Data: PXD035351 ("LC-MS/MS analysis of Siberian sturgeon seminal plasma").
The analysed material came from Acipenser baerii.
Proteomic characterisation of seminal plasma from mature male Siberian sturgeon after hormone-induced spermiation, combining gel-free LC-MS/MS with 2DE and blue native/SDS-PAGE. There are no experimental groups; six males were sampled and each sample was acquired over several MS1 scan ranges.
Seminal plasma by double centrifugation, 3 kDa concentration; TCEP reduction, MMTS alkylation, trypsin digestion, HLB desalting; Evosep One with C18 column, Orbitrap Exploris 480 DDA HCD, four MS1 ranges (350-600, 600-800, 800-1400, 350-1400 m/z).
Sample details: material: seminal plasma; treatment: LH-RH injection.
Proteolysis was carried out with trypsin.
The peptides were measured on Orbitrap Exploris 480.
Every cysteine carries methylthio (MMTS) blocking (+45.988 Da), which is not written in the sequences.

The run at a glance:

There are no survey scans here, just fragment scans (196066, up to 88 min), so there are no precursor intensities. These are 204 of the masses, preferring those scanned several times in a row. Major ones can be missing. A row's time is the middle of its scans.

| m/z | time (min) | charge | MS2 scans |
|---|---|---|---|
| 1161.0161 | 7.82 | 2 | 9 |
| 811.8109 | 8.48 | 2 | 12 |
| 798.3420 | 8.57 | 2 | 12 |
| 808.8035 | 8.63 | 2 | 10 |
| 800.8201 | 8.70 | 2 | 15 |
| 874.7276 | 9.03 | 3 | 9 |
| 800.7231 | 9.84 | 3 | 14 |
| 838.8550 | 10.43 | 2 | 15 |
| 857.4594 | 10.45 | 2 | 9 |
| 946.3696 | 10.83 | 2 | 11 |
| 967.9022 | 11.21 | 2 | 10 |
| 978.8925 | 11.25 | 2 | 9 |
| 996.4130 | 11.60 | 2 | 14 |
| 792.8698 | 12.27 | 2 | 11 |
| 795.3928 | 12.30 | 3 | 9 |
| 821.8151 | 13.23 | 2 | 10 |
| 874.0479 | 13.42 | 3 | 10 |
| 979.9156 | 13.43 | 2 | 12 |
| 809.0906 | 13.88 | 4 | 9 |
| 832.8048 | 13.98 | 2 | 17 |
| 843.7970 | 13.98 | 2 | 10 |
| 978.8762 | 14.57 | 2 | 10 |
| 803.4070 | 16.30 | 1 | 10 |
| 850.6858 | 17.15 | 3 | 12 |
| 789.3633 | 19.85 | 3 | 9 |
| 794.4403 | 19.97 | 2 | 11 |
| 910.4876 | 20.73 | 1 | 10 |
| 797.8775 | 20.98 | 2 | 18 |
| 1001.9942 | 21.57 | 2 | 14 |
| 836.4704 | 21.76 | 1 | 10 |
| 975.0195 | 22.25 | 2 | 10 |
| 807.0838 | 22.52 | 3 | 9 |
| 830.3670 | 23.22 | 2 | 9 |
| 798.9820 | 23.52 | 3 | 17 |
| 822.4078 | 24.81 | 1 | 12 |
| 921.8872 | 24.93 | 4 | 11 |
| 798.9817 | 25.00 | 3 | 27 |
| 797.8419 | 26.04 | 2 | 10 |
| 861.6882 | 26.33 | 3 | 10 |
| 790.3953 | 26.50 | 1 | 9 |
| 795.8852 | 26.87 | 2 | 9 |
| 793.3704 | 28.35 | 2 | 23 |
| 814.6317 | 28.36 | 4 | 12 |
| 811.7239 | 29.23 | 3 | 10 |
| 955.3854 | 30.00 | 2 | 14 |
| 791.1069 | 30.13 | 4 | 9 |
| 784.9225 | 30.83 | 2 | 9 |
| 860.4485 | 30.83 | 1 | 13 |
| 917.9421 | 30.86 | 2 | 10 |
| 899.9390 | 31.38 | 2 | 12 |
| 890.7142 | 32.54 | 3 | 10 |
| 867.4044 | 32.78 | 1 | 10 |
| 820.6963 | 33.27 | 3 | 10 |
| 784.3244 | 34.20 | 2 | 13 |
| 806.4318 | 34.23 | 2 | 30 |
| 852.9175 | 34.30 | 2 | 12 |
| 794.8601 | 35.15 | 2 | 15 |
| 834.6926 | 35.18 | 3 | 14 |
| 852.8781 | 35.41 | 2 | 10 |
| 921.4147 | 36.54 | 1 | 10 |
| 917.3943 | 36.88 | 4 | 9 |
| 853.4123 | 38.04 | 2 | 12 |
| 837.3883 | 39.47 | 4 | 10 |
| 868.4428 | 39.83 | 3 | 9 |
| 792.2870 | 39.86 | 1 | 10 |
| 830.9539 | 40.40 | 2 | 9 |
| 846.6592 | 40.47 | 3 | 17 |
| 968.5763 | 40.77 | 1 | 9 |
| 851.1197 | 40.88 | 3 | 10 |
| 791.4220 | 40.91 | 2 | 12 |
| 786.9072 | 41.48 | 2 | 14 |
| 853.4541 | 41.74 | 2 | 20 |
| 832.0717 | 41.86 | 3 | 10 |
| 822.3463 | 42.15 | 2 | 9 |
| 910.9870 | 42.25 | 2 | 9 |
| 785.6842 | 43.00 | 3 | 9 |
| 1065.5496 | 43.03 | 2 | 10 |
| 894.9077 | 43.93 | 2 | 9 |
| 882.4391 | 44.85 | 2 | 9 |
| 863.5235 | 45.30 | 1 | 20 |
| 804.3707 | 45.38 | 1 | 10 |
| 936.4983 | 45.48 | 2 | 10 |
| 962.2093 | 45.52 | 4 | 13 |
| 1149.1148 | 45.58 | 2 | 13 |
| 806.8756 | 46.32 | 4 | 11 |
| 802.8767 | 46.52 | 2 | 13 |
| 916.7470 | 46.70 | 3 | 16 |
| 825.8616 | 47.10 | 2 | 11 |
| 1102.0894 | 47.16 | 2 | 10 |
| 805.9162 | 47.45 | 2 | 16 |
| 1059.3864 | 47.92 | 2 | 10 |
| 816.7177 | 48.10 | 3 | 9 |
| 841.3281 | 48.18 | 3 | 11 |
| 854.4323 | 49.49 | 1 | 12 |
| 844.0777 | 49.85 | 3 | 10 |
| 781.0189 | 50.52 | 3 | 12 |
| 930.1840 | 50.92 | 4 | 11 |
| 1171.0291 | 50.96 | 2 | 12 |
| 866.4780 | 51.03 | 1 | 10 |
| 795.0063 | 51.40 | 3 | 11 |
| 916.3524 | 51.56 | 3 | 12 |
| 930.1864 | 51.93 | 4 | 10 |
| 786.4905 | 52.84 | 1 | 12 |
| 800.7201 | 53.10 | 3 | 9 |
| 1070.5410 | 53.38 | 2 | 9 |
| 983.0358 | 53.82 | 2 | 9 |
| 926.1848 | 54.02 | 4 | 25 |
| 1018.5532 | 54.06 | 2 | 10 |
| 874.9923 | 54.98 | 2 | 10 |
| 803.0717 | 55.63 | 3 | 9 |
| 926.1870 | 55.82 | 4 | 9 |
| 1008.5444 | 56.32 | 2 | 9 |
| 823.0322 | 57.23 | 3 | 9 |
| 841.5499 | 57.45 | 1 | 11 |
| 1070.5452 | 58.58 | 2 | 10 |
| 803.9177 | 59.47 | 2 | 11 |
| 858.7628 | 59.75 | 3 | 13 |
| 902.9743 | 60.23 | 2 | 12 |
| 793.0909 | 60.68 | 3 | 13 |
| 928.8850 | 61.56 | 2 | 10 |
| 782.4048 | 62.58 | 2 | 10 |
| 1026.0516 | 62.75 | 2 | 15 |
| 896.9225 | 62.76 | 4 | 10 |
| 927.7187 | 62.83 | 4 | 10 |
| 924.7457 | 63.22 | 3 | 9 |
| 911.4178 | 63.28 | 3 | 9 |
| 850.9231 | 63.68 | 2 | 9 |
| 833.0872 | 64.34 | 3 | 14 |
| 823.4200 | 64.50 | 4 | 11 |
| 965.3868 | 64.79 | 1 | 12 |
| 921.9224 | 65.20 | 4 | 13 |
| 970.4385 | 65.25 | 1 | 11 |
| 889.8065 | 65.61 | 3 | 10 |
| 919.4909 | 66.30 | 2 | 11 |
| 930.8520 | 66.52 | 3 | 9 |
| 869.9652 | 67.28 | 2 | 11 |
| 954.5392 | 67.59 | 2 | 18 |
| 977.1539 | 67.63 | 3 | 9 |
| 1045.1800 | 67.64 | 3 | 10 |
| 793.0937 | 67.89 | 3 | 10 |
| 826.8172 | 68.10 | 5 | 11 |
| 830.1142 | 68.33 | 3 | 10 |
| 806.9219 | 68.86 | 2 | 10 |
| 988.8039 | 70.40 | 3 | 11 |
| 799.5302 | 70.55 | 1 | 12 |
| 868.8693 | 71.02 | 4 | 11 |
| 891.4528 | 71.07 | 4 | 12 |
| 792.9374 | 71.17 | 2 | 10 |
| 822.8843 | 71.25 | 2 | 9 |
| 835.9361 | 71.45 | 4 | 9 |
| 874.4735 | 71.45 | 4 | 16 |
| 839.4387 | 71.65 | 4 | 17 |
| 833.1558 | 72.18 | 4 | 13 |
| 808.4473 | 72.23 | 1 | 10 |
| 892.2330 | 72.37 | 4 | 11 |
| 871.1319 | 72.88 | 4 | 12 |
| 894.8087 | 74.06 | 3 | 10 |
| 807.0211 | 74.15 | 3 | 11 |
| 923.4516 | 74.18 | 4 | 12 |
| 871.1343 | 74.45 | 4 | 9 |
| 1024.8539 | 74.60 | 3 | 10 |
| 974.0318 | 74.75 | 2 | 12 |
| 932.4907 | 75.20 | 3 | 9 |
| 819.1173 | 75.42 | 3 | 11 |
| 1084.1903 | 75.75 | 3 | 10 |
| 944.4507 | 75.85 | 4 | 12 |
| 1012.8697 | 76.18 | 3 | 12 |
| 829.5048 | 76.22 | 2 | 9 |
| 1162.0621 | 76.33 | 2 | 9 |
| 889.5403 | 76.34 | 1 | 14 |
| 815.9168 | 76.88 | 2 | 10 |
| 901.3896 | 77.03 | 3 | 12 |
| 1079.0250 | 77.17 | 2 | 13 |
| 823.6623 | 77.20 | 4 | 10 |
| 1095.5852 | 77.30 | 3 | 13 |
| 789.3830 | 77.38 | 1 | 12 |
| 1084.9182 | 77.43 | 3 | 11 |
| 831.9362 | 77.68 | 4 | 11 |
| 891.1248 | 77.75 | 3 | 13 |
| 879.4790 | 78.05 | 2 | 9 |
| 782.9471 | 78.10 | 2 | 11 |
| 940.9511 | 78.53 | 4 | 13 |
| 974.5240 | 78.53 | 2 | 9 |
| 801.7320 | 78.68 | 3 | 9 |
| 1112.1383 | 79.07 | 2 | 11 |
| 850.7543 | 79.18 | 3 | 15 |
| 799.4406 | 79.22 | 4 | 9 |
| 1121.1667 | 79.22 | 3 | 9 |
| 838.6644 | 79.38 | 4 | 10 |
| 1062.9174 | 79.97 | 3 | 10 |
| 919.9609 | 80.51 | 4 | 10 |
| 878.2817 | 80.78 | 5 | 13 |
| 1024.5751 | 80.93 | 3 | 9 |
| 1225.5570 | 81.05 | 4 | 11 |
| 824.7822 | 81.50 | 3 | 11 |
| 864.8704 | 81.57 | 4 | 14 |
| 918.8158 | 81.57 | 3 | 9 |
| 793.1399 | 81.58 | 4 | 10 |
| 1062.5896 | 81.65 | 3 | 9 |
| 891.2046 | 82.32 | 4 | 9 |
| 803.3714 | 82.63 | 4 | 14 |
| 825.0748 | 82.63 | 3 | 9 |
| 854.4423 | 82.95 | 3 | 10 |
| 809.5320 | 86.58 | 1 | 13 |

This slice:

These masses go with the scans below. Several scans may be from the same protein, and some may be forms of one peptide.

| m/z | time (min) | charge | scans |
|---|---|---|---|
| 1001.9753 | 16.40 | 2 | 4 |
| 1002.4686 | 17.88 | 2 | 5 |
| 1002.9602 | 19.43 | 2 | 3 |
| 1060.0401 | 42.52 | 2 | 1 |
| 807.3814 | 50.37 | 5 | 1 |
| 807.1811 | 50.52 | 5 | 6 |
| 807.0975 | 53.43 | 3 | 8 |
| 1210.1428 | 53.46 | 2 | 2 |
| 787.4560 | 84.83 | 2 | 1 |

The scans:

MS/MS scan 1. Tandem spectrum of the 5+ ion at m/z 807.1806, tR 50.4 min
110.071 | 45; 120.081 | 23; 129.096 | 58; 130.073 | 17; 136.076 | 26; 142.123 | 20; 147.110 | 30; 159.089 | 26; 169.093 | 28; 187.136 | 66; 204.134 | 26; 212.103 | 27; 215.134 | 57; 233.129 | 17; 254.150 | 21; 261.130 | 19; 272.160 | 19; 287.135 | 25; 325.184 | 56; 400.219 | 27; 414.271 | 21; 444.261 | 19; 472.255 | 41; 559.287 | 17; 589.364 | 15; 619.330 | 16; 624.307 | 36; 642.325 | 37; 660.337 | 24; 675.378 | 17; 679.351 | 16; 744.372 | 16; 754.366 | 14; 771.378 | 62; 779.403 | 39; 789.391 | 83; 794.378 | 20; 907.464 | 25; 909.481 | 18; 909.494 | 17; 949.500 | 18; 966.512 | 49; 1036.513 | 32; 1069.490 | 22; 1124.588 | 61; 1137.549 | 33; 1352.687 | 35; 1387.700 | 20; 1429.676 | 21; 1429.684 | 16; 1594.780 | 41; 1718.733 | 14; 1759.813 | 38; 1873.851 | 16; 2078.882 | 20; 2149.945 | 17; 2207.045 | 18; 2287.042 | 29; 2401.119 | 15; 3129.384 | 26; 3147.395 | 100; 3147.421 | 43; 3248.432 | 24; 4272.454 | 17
First choice: LTGQITGLTPGEHGFHVHAFGDNTN[Deamidated]GCVSAGPHFNPLGK (confidence 0.35); LTGQITGLTPGEHGFHVHAFGDN[Deamidated]TNGCVSAGPHFNPLGK (confidence 0.05); LTGQITGLTPGEHGFHVHAFGDNTNGCVSAGPHFNPLGK isolated at M+1 (confidence 0.05)
Fragment assignments under the best match: {"imm. H": 110.071, "imm. F": 120.081, "y1": 147.110, "y2": 204.134, "b3-H2O": 254.150, "b3": 272.160, "int TGQ": 287.135, "int NPL": 325.184, "b4": 400.219, "y4": 414.271, "int FNPL": 472.255, "y6": 675.378, "y8": 909.494, "y9-NH3": 949.500, "y9": 966.512, "y11": 1124.588, "y14": 1429.676, "y17": 1759.813, "y20": 2078.882, "y21": 2149.945, "y22": 2287.042, "y30-H2O": 3129.384, "y30": 3147.395, "y31": 3248.432}

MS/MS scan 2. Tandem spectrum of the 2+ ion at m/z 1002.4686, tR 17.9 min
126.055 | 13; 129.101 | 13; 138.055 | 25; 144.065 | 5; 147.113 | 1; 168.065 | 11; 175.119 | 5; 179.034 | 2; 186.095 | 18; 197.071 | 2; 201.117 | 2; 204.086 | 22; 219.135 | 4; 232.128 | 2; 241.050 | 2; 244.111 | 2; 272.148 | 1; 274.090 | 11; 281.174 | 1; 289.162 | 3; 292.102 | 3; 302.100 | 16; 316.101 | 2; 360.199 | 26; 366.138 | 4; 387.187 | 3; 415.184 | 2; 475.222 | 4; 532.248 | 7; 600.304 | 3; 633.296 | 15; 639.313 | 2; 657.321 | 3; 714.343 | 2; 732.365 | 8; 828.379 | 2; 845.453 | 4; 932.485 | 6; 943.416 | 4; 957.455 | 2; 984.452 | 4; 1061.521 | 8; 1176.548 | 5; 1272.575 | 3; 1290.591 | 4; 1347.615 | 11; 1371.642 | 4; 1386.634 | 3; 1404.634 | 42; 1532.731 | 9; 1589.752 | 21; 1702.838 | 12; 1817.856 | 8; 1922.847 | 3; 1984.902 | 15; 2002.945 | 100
First choice: ADDLGKGGNDESLVTGN[Deamidated]AGGR (confidence 0.99)
Fragment assignments: {"y1": 175.119, "y3": 289.162, "b3": 302.100, "y4": 360.199, "a4": 387.187, "b4": 415.184, "y5": 475.222, "y6": 532.248, "b6": 600.304, "y7": 633.296, "b7-H2O": 639.313, "b7": 657.321, "b8": 714.343, "y8": 732.365, "b9": 828.379, "y9": 845.453, "y10": 932.485, "b10": 943.416, "y11": 1061.521, "y12": 1176.548, "b13": 1272.575, "y13": 1290.591, "y14": 1347.615, "b14": 1371.642, "y15-H2O": 1386.634, "y15": 1404.634, "y16": 1532.731, "y17": 1589.752, "y18": 1702.838, "y19": 1817.856}

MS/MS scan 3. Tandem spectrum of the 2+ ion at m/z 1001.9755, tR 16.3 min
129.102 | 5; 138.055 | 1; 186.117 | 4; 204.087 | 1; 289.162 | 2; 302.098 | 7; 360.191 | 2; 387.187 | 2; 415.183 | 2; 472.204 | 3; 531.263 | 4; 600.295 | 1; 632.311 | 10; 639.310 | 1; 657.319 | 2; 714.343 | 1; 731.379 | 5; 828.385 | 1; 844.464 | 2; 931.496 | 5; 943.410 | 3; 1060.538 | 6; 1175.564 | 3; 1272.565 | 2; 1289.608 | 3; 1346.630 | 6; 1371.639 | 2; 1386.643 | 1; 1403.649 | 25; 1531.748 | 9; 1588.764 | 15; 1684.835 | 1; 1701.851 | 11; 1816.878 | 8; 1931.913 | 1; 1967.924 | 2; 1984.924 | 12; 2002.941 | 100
Against scan 2, this peptide measures about 0.99 Da lighter. Shared peaks include scan 2's b6, b7, b8, b9, b10, b13, b14 and y3. Moved by the same mass: that scan's y6 to 531.263, y7 to 632.311, y8 to 731.379, y9 to 844.464, y10 to 931.496.
First choice: ADDLGKGGNDESLVTGNAGGR (confidence 0.99)
Fragment assignments: {"y3": 289.162, "b3": 302.098, "a4": 387.187, "b4": 415.183, "b5": 472.204, "y6": 531.263, "b6": 600.295, "y7": 632.311, "b7-H2O": 639.310, "b7": 657.319, "b8": 714.343, "y8": 731.379, "b9": 828.385, "y9": 844.464, "y10": 931.496, "b10": 943.410, "y11": 1060.538, "y12": 1175.564, "b13": 1272.565, "y13": 1289.608, "y14": 1346.630, "b14": 1371.639, "y15": 1403.649, "y16": 1531.748, "y17": 1588.764, "y18-NH3": 1684.835, "y18": 1701.851, "y19": 1816.878, "y20": 1931.913, "parent": 2002.941}

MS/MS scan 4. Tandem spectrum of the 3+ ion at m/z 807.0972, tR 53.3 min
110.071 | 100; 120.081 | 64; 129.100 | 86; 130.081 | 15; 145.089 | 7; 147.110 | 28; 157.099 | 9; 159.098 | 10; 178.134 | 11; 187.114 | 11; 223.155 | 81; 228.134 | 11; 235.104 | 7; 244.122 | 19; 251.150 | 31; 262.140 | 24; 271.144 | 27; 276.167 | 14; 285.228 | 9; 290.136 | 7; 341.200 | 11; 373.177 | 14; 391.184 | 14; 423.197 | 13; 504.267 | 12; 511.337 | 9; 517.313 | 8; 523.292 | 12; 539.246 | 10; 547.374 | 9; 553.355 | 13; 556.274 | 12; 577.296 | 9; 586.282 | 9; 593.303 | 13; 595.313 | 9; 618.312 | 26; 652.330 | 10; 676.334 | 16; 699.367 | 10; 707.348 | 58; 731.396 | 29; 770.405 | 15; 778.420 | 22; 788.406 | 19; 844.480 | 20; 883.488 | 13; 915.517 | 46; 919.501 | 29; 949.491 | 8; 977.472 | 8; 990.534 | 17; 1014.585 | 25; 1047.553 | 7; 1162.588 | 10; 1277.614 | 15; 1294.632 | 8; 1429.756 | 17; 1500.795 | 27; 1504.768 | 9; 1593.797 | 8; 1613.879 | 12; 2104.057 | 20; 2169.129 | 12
First choice: HIGDLGNVIAGDDKVAIINIEDK (confidence 0.99)
Fragment assignments: {"imm. H": 110.071, "a2": 223.155, "int IN": 228.134, "y4-NH3++": 244.122, "b2": 251.150, "y2": 262.140, "y3-H2O": 373.177, "y3": 391.184, "b4": 423.197, "y4": 504.267, "b6": 593.303, "y5": 618.312, "b7": 707.348, "y6": 731.396, "b16++": 788.406, "y7": 844.480, "y8": 915.517, "b9": 919.501, "b10": 990.534, "y9": 1014.585, "b11": 1047.553, "b12": 1162.588, "b13": 1277.614, "y13": 1429.756, "y14": 1500.795, "b15": 1504.768, "y15": 1613.879, "y21": 2169.129}

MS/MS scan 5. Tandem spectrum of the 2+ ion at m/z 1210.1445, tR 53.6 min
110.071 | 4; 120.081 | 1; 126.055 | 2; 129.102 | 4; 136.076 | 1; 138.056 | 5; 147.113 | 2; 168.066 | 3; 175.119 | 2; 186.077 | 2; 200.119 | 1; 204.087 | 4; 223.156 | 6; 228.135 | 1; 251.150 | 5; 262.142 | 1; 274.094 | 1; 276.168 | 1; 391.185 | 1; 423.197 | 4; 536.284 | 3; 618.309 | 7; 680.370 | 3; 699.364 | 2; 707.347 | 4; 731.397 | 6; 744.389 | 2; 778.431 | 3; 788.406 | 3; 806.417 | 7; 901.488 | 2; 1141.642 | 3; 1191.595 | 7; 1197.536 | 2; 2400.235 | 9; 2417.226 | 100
The same neutral mass as scan 4, in a different charge state and at about the same time. The peaks in common include scan 4's b2, b4, b7, b16++, y2, y3, y5 and y6.
First choice: HIGDLGNVIAGDDKVAIINIEDK (confidence 0.99)
Fragment assignments: {"imm. H": 110.071, "y1-H2O": 129.102, "y1": 147.113, "a2": 223.156, "b2": 251.150, "y2": 262.142, "y3": 391.185, "b4": 423.197, "b5": 536.284, "y5": 618.309, "b7": 707.347, "y6": 731.397, "b15-NH3++": 744.389, "b16++": 788.406, "b8": 806.417, "b18++": 901.488}

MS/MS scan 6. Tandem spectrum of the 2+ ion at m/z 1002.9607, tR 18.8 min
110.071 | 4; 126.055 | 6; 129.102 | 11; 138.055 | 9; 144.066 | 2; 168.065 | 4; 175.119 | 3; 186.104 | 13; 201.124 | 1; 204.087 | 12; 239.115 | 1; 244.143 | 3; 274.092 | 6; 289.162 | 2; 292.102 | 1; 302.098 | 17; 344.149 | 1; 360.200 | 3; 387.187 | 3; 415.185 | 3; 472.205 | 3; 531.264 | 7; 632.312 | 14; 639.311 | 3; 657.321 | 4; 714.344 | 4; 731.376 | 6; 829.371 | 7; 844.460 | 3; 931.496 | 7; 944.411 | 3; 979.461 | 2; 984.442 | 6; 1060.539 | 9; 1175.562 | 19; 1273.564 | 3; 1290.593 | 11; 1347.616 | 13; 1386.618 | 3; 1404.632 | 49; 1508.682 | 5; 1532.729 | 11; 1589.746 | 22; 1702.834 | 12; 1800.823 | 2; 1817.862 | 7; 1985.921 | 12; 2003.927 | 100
First choice: ADDLGKGGN[Deamidated]DESLVTGNAGGR isolated at M+1 (confidence 0.90)
Fragment assignments: {"y1": 175.119, "int SL": 201.124, "y3": 289.162, "b3": 302.098, "y4": 360.200, "a4": 387.187, "b4": 415.185, "b5": 472.205, "y6": 531.264, "y7": 632.312, "b7-H2O": 639.311, "b7": 657.321, "b8": 714.344, "y8": 731.376, "b9": 829.371, "y9": 844.460, "y10": 931.496, "y11": 1060.539, "y12": 1175.562, "b13": 1273.564, "y13": 1290.593, "y14": 1347.616, "y15-H2O": 1386.618, "y15": 1404.632, "y16": 1532.729, "y17": 1589.746, "y18": 1702.834, "y19-NH3": 1800.823, "y19": 1817.862, "parent": 2003.927}

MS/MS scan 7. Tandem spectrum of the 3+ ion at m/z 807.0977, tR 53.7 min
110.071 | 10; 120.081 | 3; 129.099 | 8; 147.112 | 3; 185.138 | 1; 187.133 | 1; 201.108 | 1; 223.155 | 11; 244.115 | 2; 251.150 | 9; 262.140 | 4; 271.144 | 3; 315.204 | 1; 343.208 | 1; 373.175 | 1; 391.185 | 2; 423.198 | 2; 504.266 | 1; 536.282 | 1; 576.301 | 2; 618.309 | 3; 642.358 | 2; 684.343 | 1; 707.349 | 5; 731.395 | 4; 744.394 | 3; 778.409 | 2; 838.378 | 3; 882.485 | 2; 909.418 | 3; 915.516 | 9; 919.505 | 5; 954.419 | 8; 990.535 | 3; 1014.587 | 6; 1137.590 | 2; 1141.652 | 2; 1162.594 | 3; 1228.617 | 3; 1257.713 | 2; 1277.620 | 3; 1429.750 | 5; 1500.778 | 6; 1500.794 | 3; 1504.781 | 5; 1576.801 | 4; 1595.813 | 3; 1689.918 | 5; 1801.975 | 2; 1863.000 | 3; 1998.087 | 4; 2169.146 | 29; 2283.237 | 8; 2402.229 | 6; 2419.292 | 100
Same precursor as scan 4 and at about the same time. The peaks in common include scan 4's y4, y5, y6, y8, y9, y13, y14 and y21.
First choice: HIGDLGNVIAGDDKVAIINIEDK (confidence 0.99)
Fragment assignments: {"imm. H": 110.071, "y1": 147.112, "a2": 223.155, "b2": 251.150, "y2": 262.140, "y3-H2O": 373.175, "y3": 391.185, "b4": 423.198, "y4": 504.266, "b5": 536.282, "y5": 618.309, "b7": 707.349, "y6": 731.395, "y8": 915.516, "b9": 919.505, "b10": 990.535, "y9": 1014.587, "b12": 1162.594, "y11": 1257.713, "b13": 1277.620, "y13": 1429.750, "y14": 1500.794, "b15": 1504.781, "b18": 1801.975, "y21": 2169.146, "parent": 2419.292}

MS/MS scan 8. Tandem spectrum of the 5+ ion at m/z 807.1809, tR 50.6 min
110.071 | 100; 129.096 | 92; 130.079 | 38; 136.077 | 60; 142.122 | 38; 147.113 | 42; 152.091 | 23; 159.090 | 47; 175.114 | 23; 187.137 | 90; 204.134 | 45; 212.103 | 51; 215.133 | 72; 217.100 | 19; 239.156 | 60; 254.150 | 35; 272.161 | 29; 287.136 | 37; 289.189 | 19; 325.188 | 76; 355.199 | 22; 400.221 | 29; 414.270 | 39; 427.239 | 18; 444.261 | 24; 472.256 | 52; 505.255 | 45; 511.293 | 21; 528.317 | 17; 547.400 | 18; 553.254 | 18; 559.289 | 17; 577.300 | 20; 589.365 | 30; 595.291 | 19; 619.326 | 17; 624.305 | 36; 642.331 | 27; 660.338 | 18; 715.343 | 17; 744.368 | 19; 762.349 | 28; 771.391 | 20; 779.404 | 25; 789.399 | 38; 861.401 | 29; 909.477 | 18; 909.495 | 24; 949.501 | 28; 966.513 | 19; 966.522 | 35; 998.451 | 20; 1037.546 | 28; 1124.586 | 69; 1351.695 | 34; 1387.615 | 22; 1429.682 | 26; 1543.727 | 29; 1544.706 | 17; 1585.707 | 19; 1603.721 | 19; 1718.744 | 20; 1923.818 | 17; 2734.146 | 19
First choice: LTGQITGLTPGEHGFHVHAFGDNTN[Deamidated]GCVSAGPHFNPLGK (confidence 0.80)
Fragment assignments: {"imm. H": 110.071, "y1": 147.113, "y2": 204.134, "b3-H2O": 254.150, "b3": 272.161, "int TGQ": 287.136, "int NPL": 325.188, "b4": 400.221, "y4": 414.270, "int FNPL": 472.256, "y5-NH3": 511.293, "y5": 528.317, "y14++": 715.343, "y8": 909.495, "y9-NH3": 949.501, "y9": 966.513, "y28+++": 998.451, "y10": 1037.546, "y11": 1124.586, "y14": 1429.682, "y15": 1544.706}

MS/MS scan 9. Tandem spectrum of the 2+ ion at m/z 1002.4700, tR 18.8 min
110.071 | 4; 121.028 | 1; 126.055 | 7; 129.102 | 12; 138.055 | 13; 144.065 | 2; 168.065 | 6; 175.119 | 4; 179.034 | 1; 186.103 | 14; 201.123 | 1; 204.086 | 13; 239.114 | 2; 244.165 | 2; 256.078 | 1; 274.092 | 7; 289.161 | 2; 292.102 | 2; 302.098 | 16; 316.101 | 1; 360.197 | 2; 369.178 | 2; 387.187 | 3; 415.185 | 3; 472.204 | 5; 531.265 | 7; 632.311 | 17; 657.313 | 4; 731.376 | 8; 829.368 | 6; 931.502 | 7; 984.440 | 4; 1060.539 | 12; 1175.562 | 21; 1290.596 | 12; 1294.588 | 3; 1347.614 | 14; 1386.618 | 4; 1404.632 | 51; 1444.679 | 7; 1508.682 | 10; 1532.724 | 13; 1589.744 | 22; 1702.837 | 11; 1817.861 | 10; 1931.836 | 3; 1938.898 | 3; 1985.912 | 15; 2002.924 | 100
Same precursor as scan 2. A modification may sit on another residue here, which would move the fragments between the two sites. The peaks in common include that scan's y4, y13, y14, y15, y16, y17, y18 and y19.
First choice: ADDLGKGGN[Deamidated]DESLVTGNAGGR (confidence 0.99)
Fragment assignments: {"y1": 175.119, "int SL": 201.123, "y3": 289.161, "b3": 302.098, "y4": 360.197, "a4": 387.187, "b4": 415.185, "b5": 472.204, "y6": 531.265, "y7": 632.311, "b7": 657.313, "y8": 731.376, "b9": 829.368, "y10": 931.502, "y11": 1060.539, "y12": 1175.562, "y13": 1290.596, "y14": 1347.614, "y15-H2O": 1386.618, "y15": 1404.632, "y16": 1532.724, "y17": 1589.744, "y18": 1702.837, "y19": 1817.861}

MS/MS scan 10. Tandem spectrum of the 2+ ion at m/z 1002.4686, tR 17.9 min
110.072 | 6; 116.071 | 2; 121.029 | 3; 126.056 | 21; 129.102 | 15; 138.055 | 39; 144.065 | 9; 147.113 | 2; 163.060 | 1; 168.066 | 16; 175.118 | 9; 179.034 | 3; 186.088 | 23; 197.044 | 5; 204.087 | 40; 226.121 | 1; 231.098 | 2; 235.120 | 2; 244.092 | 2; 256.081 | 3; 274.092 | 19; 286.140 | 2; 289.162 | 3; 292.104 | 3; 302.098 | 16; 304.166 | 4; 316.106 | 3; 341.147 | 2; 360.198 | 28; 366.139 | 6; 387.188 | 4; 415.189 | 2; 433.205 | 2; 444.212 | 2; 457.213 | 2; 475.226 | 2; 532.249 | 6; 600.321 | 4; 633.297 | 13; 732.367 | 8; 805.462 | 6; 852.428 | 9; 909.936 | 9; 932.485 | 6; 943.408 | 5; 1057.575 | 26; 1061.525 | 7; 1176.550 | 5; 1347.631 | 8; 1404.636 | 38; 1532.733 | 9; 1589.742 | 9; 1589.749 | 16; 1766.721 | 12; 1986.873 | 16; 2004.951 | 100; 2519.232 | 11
Same precursor as scan 2 and at about the same time. Shared peaks include that scan's y8, y10, y11, y12, y14, y15, y16 and y17.
First choice: ADDLGKGGNDESLVTGN[Deamidated]AGGR (confidence 0.99)
Fragment assignments: {"y1": 175.118, "int AGG": 186.088, "int GN[Deamidated]A": 244.092, "int DLG": 286.140, "y3": 289.162, "b3": 302.098, "y4": 360.198, "a4": 387.188, "b4": 415.189, "y5": 475.226, "y6": 532.249, "y7": 633.297, "y8": 732.367, "y10": 932.485, "b10": 943.408, "y11": 1061.525, "y12": 1176.550, "y14": 1347.631, "y15": 1404.636, "y16": 1532.733, "y17": 1589.749}

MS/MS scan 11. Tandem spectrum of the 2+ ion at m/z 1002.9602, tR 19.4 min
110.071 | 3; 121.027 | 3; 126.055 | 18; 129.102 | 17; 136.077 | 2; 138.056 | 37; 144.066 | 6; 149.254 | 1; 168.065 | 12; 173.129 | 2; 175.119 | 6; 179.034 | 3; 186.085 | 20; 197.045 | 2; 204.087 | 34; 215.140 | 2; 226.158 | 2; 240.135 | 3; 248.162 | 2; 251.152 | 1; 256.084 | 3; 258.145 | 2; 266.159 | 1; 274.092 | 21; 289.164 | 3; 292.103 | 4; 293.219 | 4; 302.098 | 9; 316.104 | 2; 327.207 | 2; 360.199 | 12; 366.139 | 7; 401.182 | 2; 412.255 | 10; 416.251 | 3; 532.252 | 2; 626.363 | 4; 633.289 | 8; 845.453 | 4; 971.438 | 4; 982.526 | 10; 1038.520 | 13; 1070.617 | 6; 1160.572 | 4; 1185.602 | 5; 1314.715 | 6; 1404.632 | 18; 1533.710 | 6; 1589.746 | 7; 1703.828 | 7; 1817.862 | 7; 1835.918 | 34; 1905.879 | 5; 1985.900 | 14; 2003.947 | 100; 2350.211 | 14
First choice: ADDLGKGGNDESLVTGN[Deamidated]AGGR isolated at M+1 (confidence 0.50)
Fragment assignments: {"y1": 175.119, "y3": 289.164, "b3": 302.098, "y4": 360.199, "y6": 532.252, "y7": 633.289, "y9": 845.453, "y15": 1404.632, "y17": 1589.746, "y19": 1817.862}

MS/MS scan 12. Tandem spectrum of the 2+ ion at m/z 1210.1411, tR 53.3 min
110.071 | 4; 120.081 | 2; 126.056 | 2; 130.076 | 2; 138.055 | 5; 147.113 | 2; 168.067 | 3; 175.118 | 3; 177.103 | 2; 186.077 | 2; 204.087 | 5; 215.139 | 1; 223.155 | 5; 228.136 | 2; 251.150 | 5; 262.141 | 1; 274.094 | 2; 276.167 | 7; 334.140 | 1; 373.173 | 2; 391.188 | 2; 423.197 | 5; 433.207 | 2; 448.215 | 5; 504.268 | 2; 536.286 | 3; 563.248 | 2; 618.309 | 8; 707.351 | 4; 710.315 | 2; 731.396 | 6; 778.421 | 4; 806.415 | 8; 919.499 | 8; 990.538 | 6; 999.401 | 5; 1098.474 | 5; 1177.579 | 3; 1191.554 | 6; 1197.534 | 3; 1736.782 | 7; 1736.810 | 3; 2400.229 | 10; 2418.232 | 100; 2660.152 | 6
The same neutral mass as scan 4, at another charge and at about the same time. Recurring here: that scan's b7, b9, b10, y2, y3, y4, y5 and y6.
First choice: HIGDLGNVIAGDDKVAIINIEDK (confidence 0.99)
Fragment assignments: {"imm. H": 110.071, "y1": 147.113, "a2": 223.155, "b2": 251.150, "y2": 262.141, "y3-H2O": 373.173, "y3": 391.188, "b4": 423.197, "y4": 504.268, "b5": 536.286, "y5": 618.309, "b7": 707.351, "y6": 731.396, "a8": 778.421, "b8": 806.415, "b9": 919.499, "b10": 990.538}

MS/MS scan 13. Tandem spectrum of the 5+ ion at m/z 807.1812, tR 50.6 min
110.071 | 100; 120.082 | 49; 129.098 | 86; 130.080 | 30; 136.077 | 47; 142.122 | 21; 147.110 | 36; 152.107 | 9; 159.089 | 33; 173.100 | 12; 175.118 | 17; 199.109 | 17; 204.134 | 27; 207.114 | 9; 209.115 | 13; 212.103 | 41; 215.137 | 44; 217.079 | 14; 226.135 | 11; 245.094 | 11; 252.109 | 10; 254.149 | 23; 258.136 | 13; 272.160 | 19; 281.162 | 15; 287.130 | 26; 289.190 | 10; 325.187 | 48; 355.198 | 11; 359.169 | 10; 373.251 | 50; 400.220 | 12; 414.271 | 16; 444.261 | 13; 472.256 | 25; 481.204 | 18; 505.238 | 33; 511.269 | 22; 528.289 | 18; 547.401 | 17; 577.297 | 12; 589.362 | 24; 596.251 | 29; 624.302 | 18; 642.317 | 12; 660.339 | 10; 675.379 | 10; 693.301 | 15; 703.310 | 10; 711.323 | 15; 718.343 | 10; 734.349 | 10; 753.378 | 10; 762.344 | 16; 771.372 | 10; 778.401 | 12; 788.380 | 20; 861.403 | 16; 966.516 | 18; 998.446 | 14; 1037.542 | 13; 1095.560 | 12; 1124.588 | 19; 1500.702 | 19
First choice: LTGQITGLTPGEHGFHVHAFGDNTN[Deamidated]GCVSAGPHFNPLGK (confidence 0.65); LTGQITGLTPGEHGFHVHAFGDN[Deamidated]TNGCVSAGPHFNPLGK (confidence 0.15); LTGQITGLTPGEHGFHVHAFGDNTNGCVSAGPHFNPLGK isolated at M+1 (confidence 0.10)
A deamidated peptide is hard to tell from a heavier isotope of the unmodified one.
Fragment assignments under the best match: {"imm. H": 110.071, "imm. F": 120.082, "y1": 147.110, "y2": 204.134, "b2": 215.137, "b3-H2O": 254.149, "b3": 272.160, "int NPL": 325.187, "int FNP": 359.169, "b4": 400.220, "y4": 414.271, "int FNPL": 472.256, "y6": 675.379, "y9": 966.516, "y28+++": 998.446, "y10": 1037.542, "y11": 1124.588}

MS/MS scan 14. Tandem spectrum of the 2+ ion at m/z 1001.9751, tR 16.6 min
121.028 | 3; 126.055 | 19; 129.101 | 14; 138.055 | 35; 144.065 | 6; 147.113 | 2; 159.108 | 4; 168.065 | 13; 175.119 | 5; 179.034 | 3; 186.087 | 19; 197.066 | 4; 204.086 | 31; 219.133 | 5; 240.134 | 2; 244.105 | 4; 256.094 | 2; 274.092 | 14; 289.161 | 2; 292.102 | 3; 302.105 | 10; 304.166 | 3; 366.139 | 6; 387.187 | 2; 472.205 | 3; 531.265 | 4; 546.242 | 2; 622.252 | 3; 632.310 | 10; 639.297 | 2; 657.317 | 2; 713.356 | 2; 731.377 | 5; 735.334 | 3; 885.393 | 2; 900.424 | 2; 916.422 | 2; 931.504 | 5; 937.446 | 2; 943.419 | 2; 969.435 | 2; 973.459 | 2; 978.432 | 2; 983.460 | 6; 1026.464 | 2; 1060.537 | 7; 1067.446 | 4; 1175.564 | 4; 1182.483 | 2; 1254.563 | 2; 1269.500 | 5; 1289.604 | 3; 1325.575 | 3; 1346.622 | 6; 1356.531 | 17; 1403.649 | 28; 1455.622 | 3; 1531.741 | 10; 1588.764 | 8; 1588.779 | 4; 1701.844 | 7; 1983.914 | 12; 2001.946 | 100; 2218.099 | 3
The same precursor as scan 3 and at about the same time. Recurring here: scan 3's y11, y12, y13, y14, y15, y16, y17 and y18.
First choice: ADDLGKGGNDESLVTGNAGGR (confidence 0.99)
Fragment assignments: {"y1": 175.119, "int AGG": 186.087, "y3": 289.161, "b5": 472.205, "y6": 531.265, "y7": 632.310, "b7": 657.317, "y8": 731.377, "y19-NH3++": 900.424, "b10": 943.419, "y11": 1060.537, "y12": 1175.564, "b13-H2O": 1254.563, "y13": 1289.604, "y14": 1346.622, "y15": 1403.649, "y16": 1531.741, "y17": 1588.764, "y18": 1701.844}

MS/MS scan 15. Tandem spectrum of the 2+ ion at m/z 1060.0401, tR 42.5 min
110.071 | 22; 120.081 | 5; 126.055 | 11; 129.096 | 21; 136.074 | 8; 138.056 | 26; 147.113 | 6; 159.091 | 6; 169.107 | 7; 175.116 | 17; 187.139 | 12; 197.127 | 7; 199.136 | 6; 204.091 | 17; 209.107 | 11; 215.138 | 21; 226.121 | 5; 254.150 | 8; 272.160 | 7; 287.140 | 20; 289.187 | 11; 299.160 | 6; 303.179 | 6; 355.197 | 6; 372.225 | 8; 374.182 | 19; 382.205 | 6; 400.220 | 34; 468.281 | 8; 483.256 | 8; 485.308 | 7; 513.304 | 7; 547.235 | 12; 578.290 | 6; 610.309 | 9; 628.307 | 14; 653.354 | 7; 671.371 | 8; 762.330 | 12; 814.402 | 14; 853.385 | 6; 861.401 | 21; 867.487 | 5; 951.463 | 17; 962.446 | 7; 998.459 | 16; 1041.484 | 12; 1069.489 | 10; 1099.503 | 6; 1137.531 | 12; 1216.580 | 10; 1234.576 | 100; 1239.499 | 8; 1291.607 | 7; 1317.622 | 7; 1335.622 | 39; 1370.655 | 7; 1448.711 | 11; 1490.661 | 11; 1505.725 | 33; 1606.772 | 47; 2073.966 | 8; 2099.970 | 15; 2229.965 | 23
First choice: LTGQITGLTPGEHGFHVHAF (confidence 0.70); ITGQITGLTPGEHGFHVHAF (confidence 0.30)
The sequence fits with Ile and with Leu.
Fragment assignments under the best match: {"imm. H": 110.071, "imm. F": 120.081, "b2-H2O": 197.127, "b2": 215.138, "b3-H2O": 254.150, "b3": 272.160, "a4": 372.225, "y3": 374.182, "b4-H2O": 382.205, "b4": 400.220, "a5": 485.308, "b5": 513.304, "y5": 610.309, "b13++": 653.354, "b7": 671.371, "y7": 814.402, "b9-H2O": 867.487, "y8": 951.463, "y10": 1137.531, "y11-H2O": 1216.580, "y11": 1234.576, "y12-H2O": 1317.622, "y12": 1335.622, "y13": 1448.711, "y14": 1505.725, "y15": 1606.772}

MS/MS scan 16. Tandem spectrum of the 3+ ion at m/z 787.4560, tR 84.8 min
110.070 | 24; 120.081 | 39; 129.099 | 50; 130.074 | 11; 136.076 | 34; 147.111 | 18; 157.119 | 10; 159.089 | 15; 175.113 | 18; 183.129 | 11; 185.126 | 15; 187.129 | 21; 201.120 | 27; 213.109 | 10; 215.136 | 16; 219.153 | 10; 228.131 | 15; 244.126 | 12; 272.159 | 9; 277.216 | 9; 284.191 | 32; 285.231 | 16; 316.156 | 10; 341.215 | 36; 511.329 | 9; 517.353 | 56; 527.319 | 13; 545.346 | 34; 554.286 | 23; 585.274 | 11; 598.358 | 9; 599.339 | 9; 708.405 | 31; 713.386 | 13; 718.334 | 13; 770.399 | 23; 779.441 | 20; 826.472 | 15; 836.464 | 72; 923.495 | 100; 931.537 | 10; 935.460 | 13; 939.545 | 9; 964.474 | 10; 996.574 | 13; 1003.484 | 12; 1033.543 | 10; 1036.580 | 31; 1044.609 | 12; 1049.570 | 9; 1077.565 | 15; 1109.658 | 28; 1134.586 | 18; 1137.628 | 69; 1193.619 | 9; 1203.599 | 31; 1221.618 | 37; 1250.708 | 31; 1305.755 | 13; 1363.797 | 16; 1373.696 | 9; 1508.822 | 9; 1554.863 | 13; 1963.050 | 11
First choice: VAIINIEDKLITLSGAYSIIGR isolated at M+1 (confidence 0.99)
Fragment assignments: {"imm. Y": 136.076, "b5": 511.329, "y5": 545.346, "y6": 708.405, "y7": 779.441, "y8": 836.464, "y9": 923.495, "b9": 996.574, "y10": 1036.580, "b10": 1109.658, "y11": 1137.628, "y12": 1250.708, "y13": 1363.797}

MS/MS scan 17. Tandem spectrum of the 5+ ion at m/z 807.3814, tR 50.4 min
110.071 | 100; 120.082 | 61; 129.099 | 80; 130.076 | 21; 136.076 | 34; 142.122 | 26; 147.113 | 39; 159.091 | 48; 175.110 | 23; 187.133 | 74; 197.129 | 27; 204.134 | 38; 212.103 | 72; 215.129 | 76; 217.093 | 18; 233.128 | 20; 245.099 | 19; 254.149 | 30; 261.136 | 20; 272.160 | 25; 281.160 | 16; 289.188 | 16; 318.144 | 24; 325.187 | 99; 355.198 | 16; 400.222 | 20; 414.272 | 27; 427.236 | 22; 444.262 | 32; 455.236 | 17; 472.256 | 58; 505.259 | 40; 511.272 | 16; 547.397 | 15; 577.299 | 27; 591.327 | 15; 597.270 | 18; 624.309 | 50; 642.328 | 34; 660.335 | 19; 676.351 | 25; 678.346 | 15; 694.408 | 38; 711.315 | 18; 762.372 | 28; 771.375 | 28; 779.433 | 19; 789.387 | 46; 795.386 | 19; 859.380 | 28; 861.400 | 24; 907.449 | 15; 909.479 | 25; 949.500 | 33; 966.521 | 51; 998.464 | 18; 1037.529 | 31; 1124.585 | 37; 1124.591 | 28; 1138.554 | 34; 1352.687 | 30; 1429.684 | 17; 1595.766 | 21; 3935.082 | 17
First choice: LTGQITGLTPGEHGFHVHAFGDNTN[Deamidated]GCVSAGPHFNPLGK isolated at M+1 (confidence 0.40); LTGQITGLTPGEHGFHVHAFGDN[Deamidated]TN[Deamidated]GCVSAGPHFNPLGK (confidence 0.30); LTGQITGLTPGEHGFHVHAFGDN[Deamidated]TNGCVSAGPHFNPLGK isolated at M+1 (confidence 0.05)
A deamidated peptide is hard to tell from a heavier isotope of the unmodified one.
Fragment assignments under the best match: {"imm. H": 110.071, "imm. F": 120.082, "y1": 147.113, "b2-H2O": 197.129, "y2": 204.134, "b3-H2O": 254.149, "b3": 272.160, "int NPL": 325.187, "b4": 400.222, "y4": 414.272, "int FNPL": 472.256, "y8": 909.479, "y9-NH3": 949.500, "y9": 966.521, "y28+++": 998.464, "y11": 1124.585, "y14": 1429.684}

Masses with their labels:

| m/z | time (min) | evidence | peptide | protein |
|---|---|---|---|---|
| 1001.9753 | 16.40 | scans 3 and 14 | ADDLGKGGNDESLVTGNAGGR | superoxide dismutase (A0A444UNS6) |
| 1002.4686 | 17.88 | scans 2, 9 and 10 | ADDLGKGGN[Deamidated]DESLVTGNAGGR | superoxide dismutase (A0A444UNS6) |
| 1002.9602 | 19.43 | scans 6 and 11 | ADDLGKGGN[Deamidated]DESLVTGNAGGR isolated at M+1 | superoxide dismutase (A0A444UNS6) |
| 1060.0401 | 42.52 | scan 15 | LTGQITGLTPGEHGFHVHAF (I or L uncertain) | superoxide dismutase (A0A444UNS6) |
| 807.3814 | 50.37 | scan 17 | LTGQITGLTPGEHGFHVHAFGDNTN[Deamidated]GCVSAGPHFNPLGK isolated at M+1 (only a guess) | superoxide dismutase (A0A444UNS6), if the peptide is right |
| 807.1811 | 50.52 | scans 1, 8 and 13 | LTGQITGLTPGEHGFHVHAFGDNTN[Deamidated]GCVSAGPHFNPLGK (uncertain) | superoxide dismutase (A0A444UNS6), if the peptide is right |
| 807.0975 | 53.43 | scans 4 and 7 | HIGDLGNVIAGDDKVAIINIEDK | superoxide dismutase (A0A444UNS6) |
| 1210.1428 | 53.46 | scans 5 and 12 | HIGDLGNVIAGDDKVAIINIEDK | superoxide dismutase (A0A444UNS6) |
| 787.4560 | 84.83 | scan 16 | VAIINIEDKLITLSGAYSIIGR isolated at M+1 | superoxide dismutase (A0A444UNS6) |

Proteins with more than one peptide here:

- Scans 2, 3, 4, 5, 6, 7, 9, 10, 12, 13, 14, 15 and 16: 5 peptides of superoxide dismutase (EOD39_11434, A0A444UNS6, Acipenser ruthenus). These scans cover residues 7-26, 56-91, 101-139 and 193-213 of its 224 residues. Scans 1, 8, 11 and 17 may belong here too.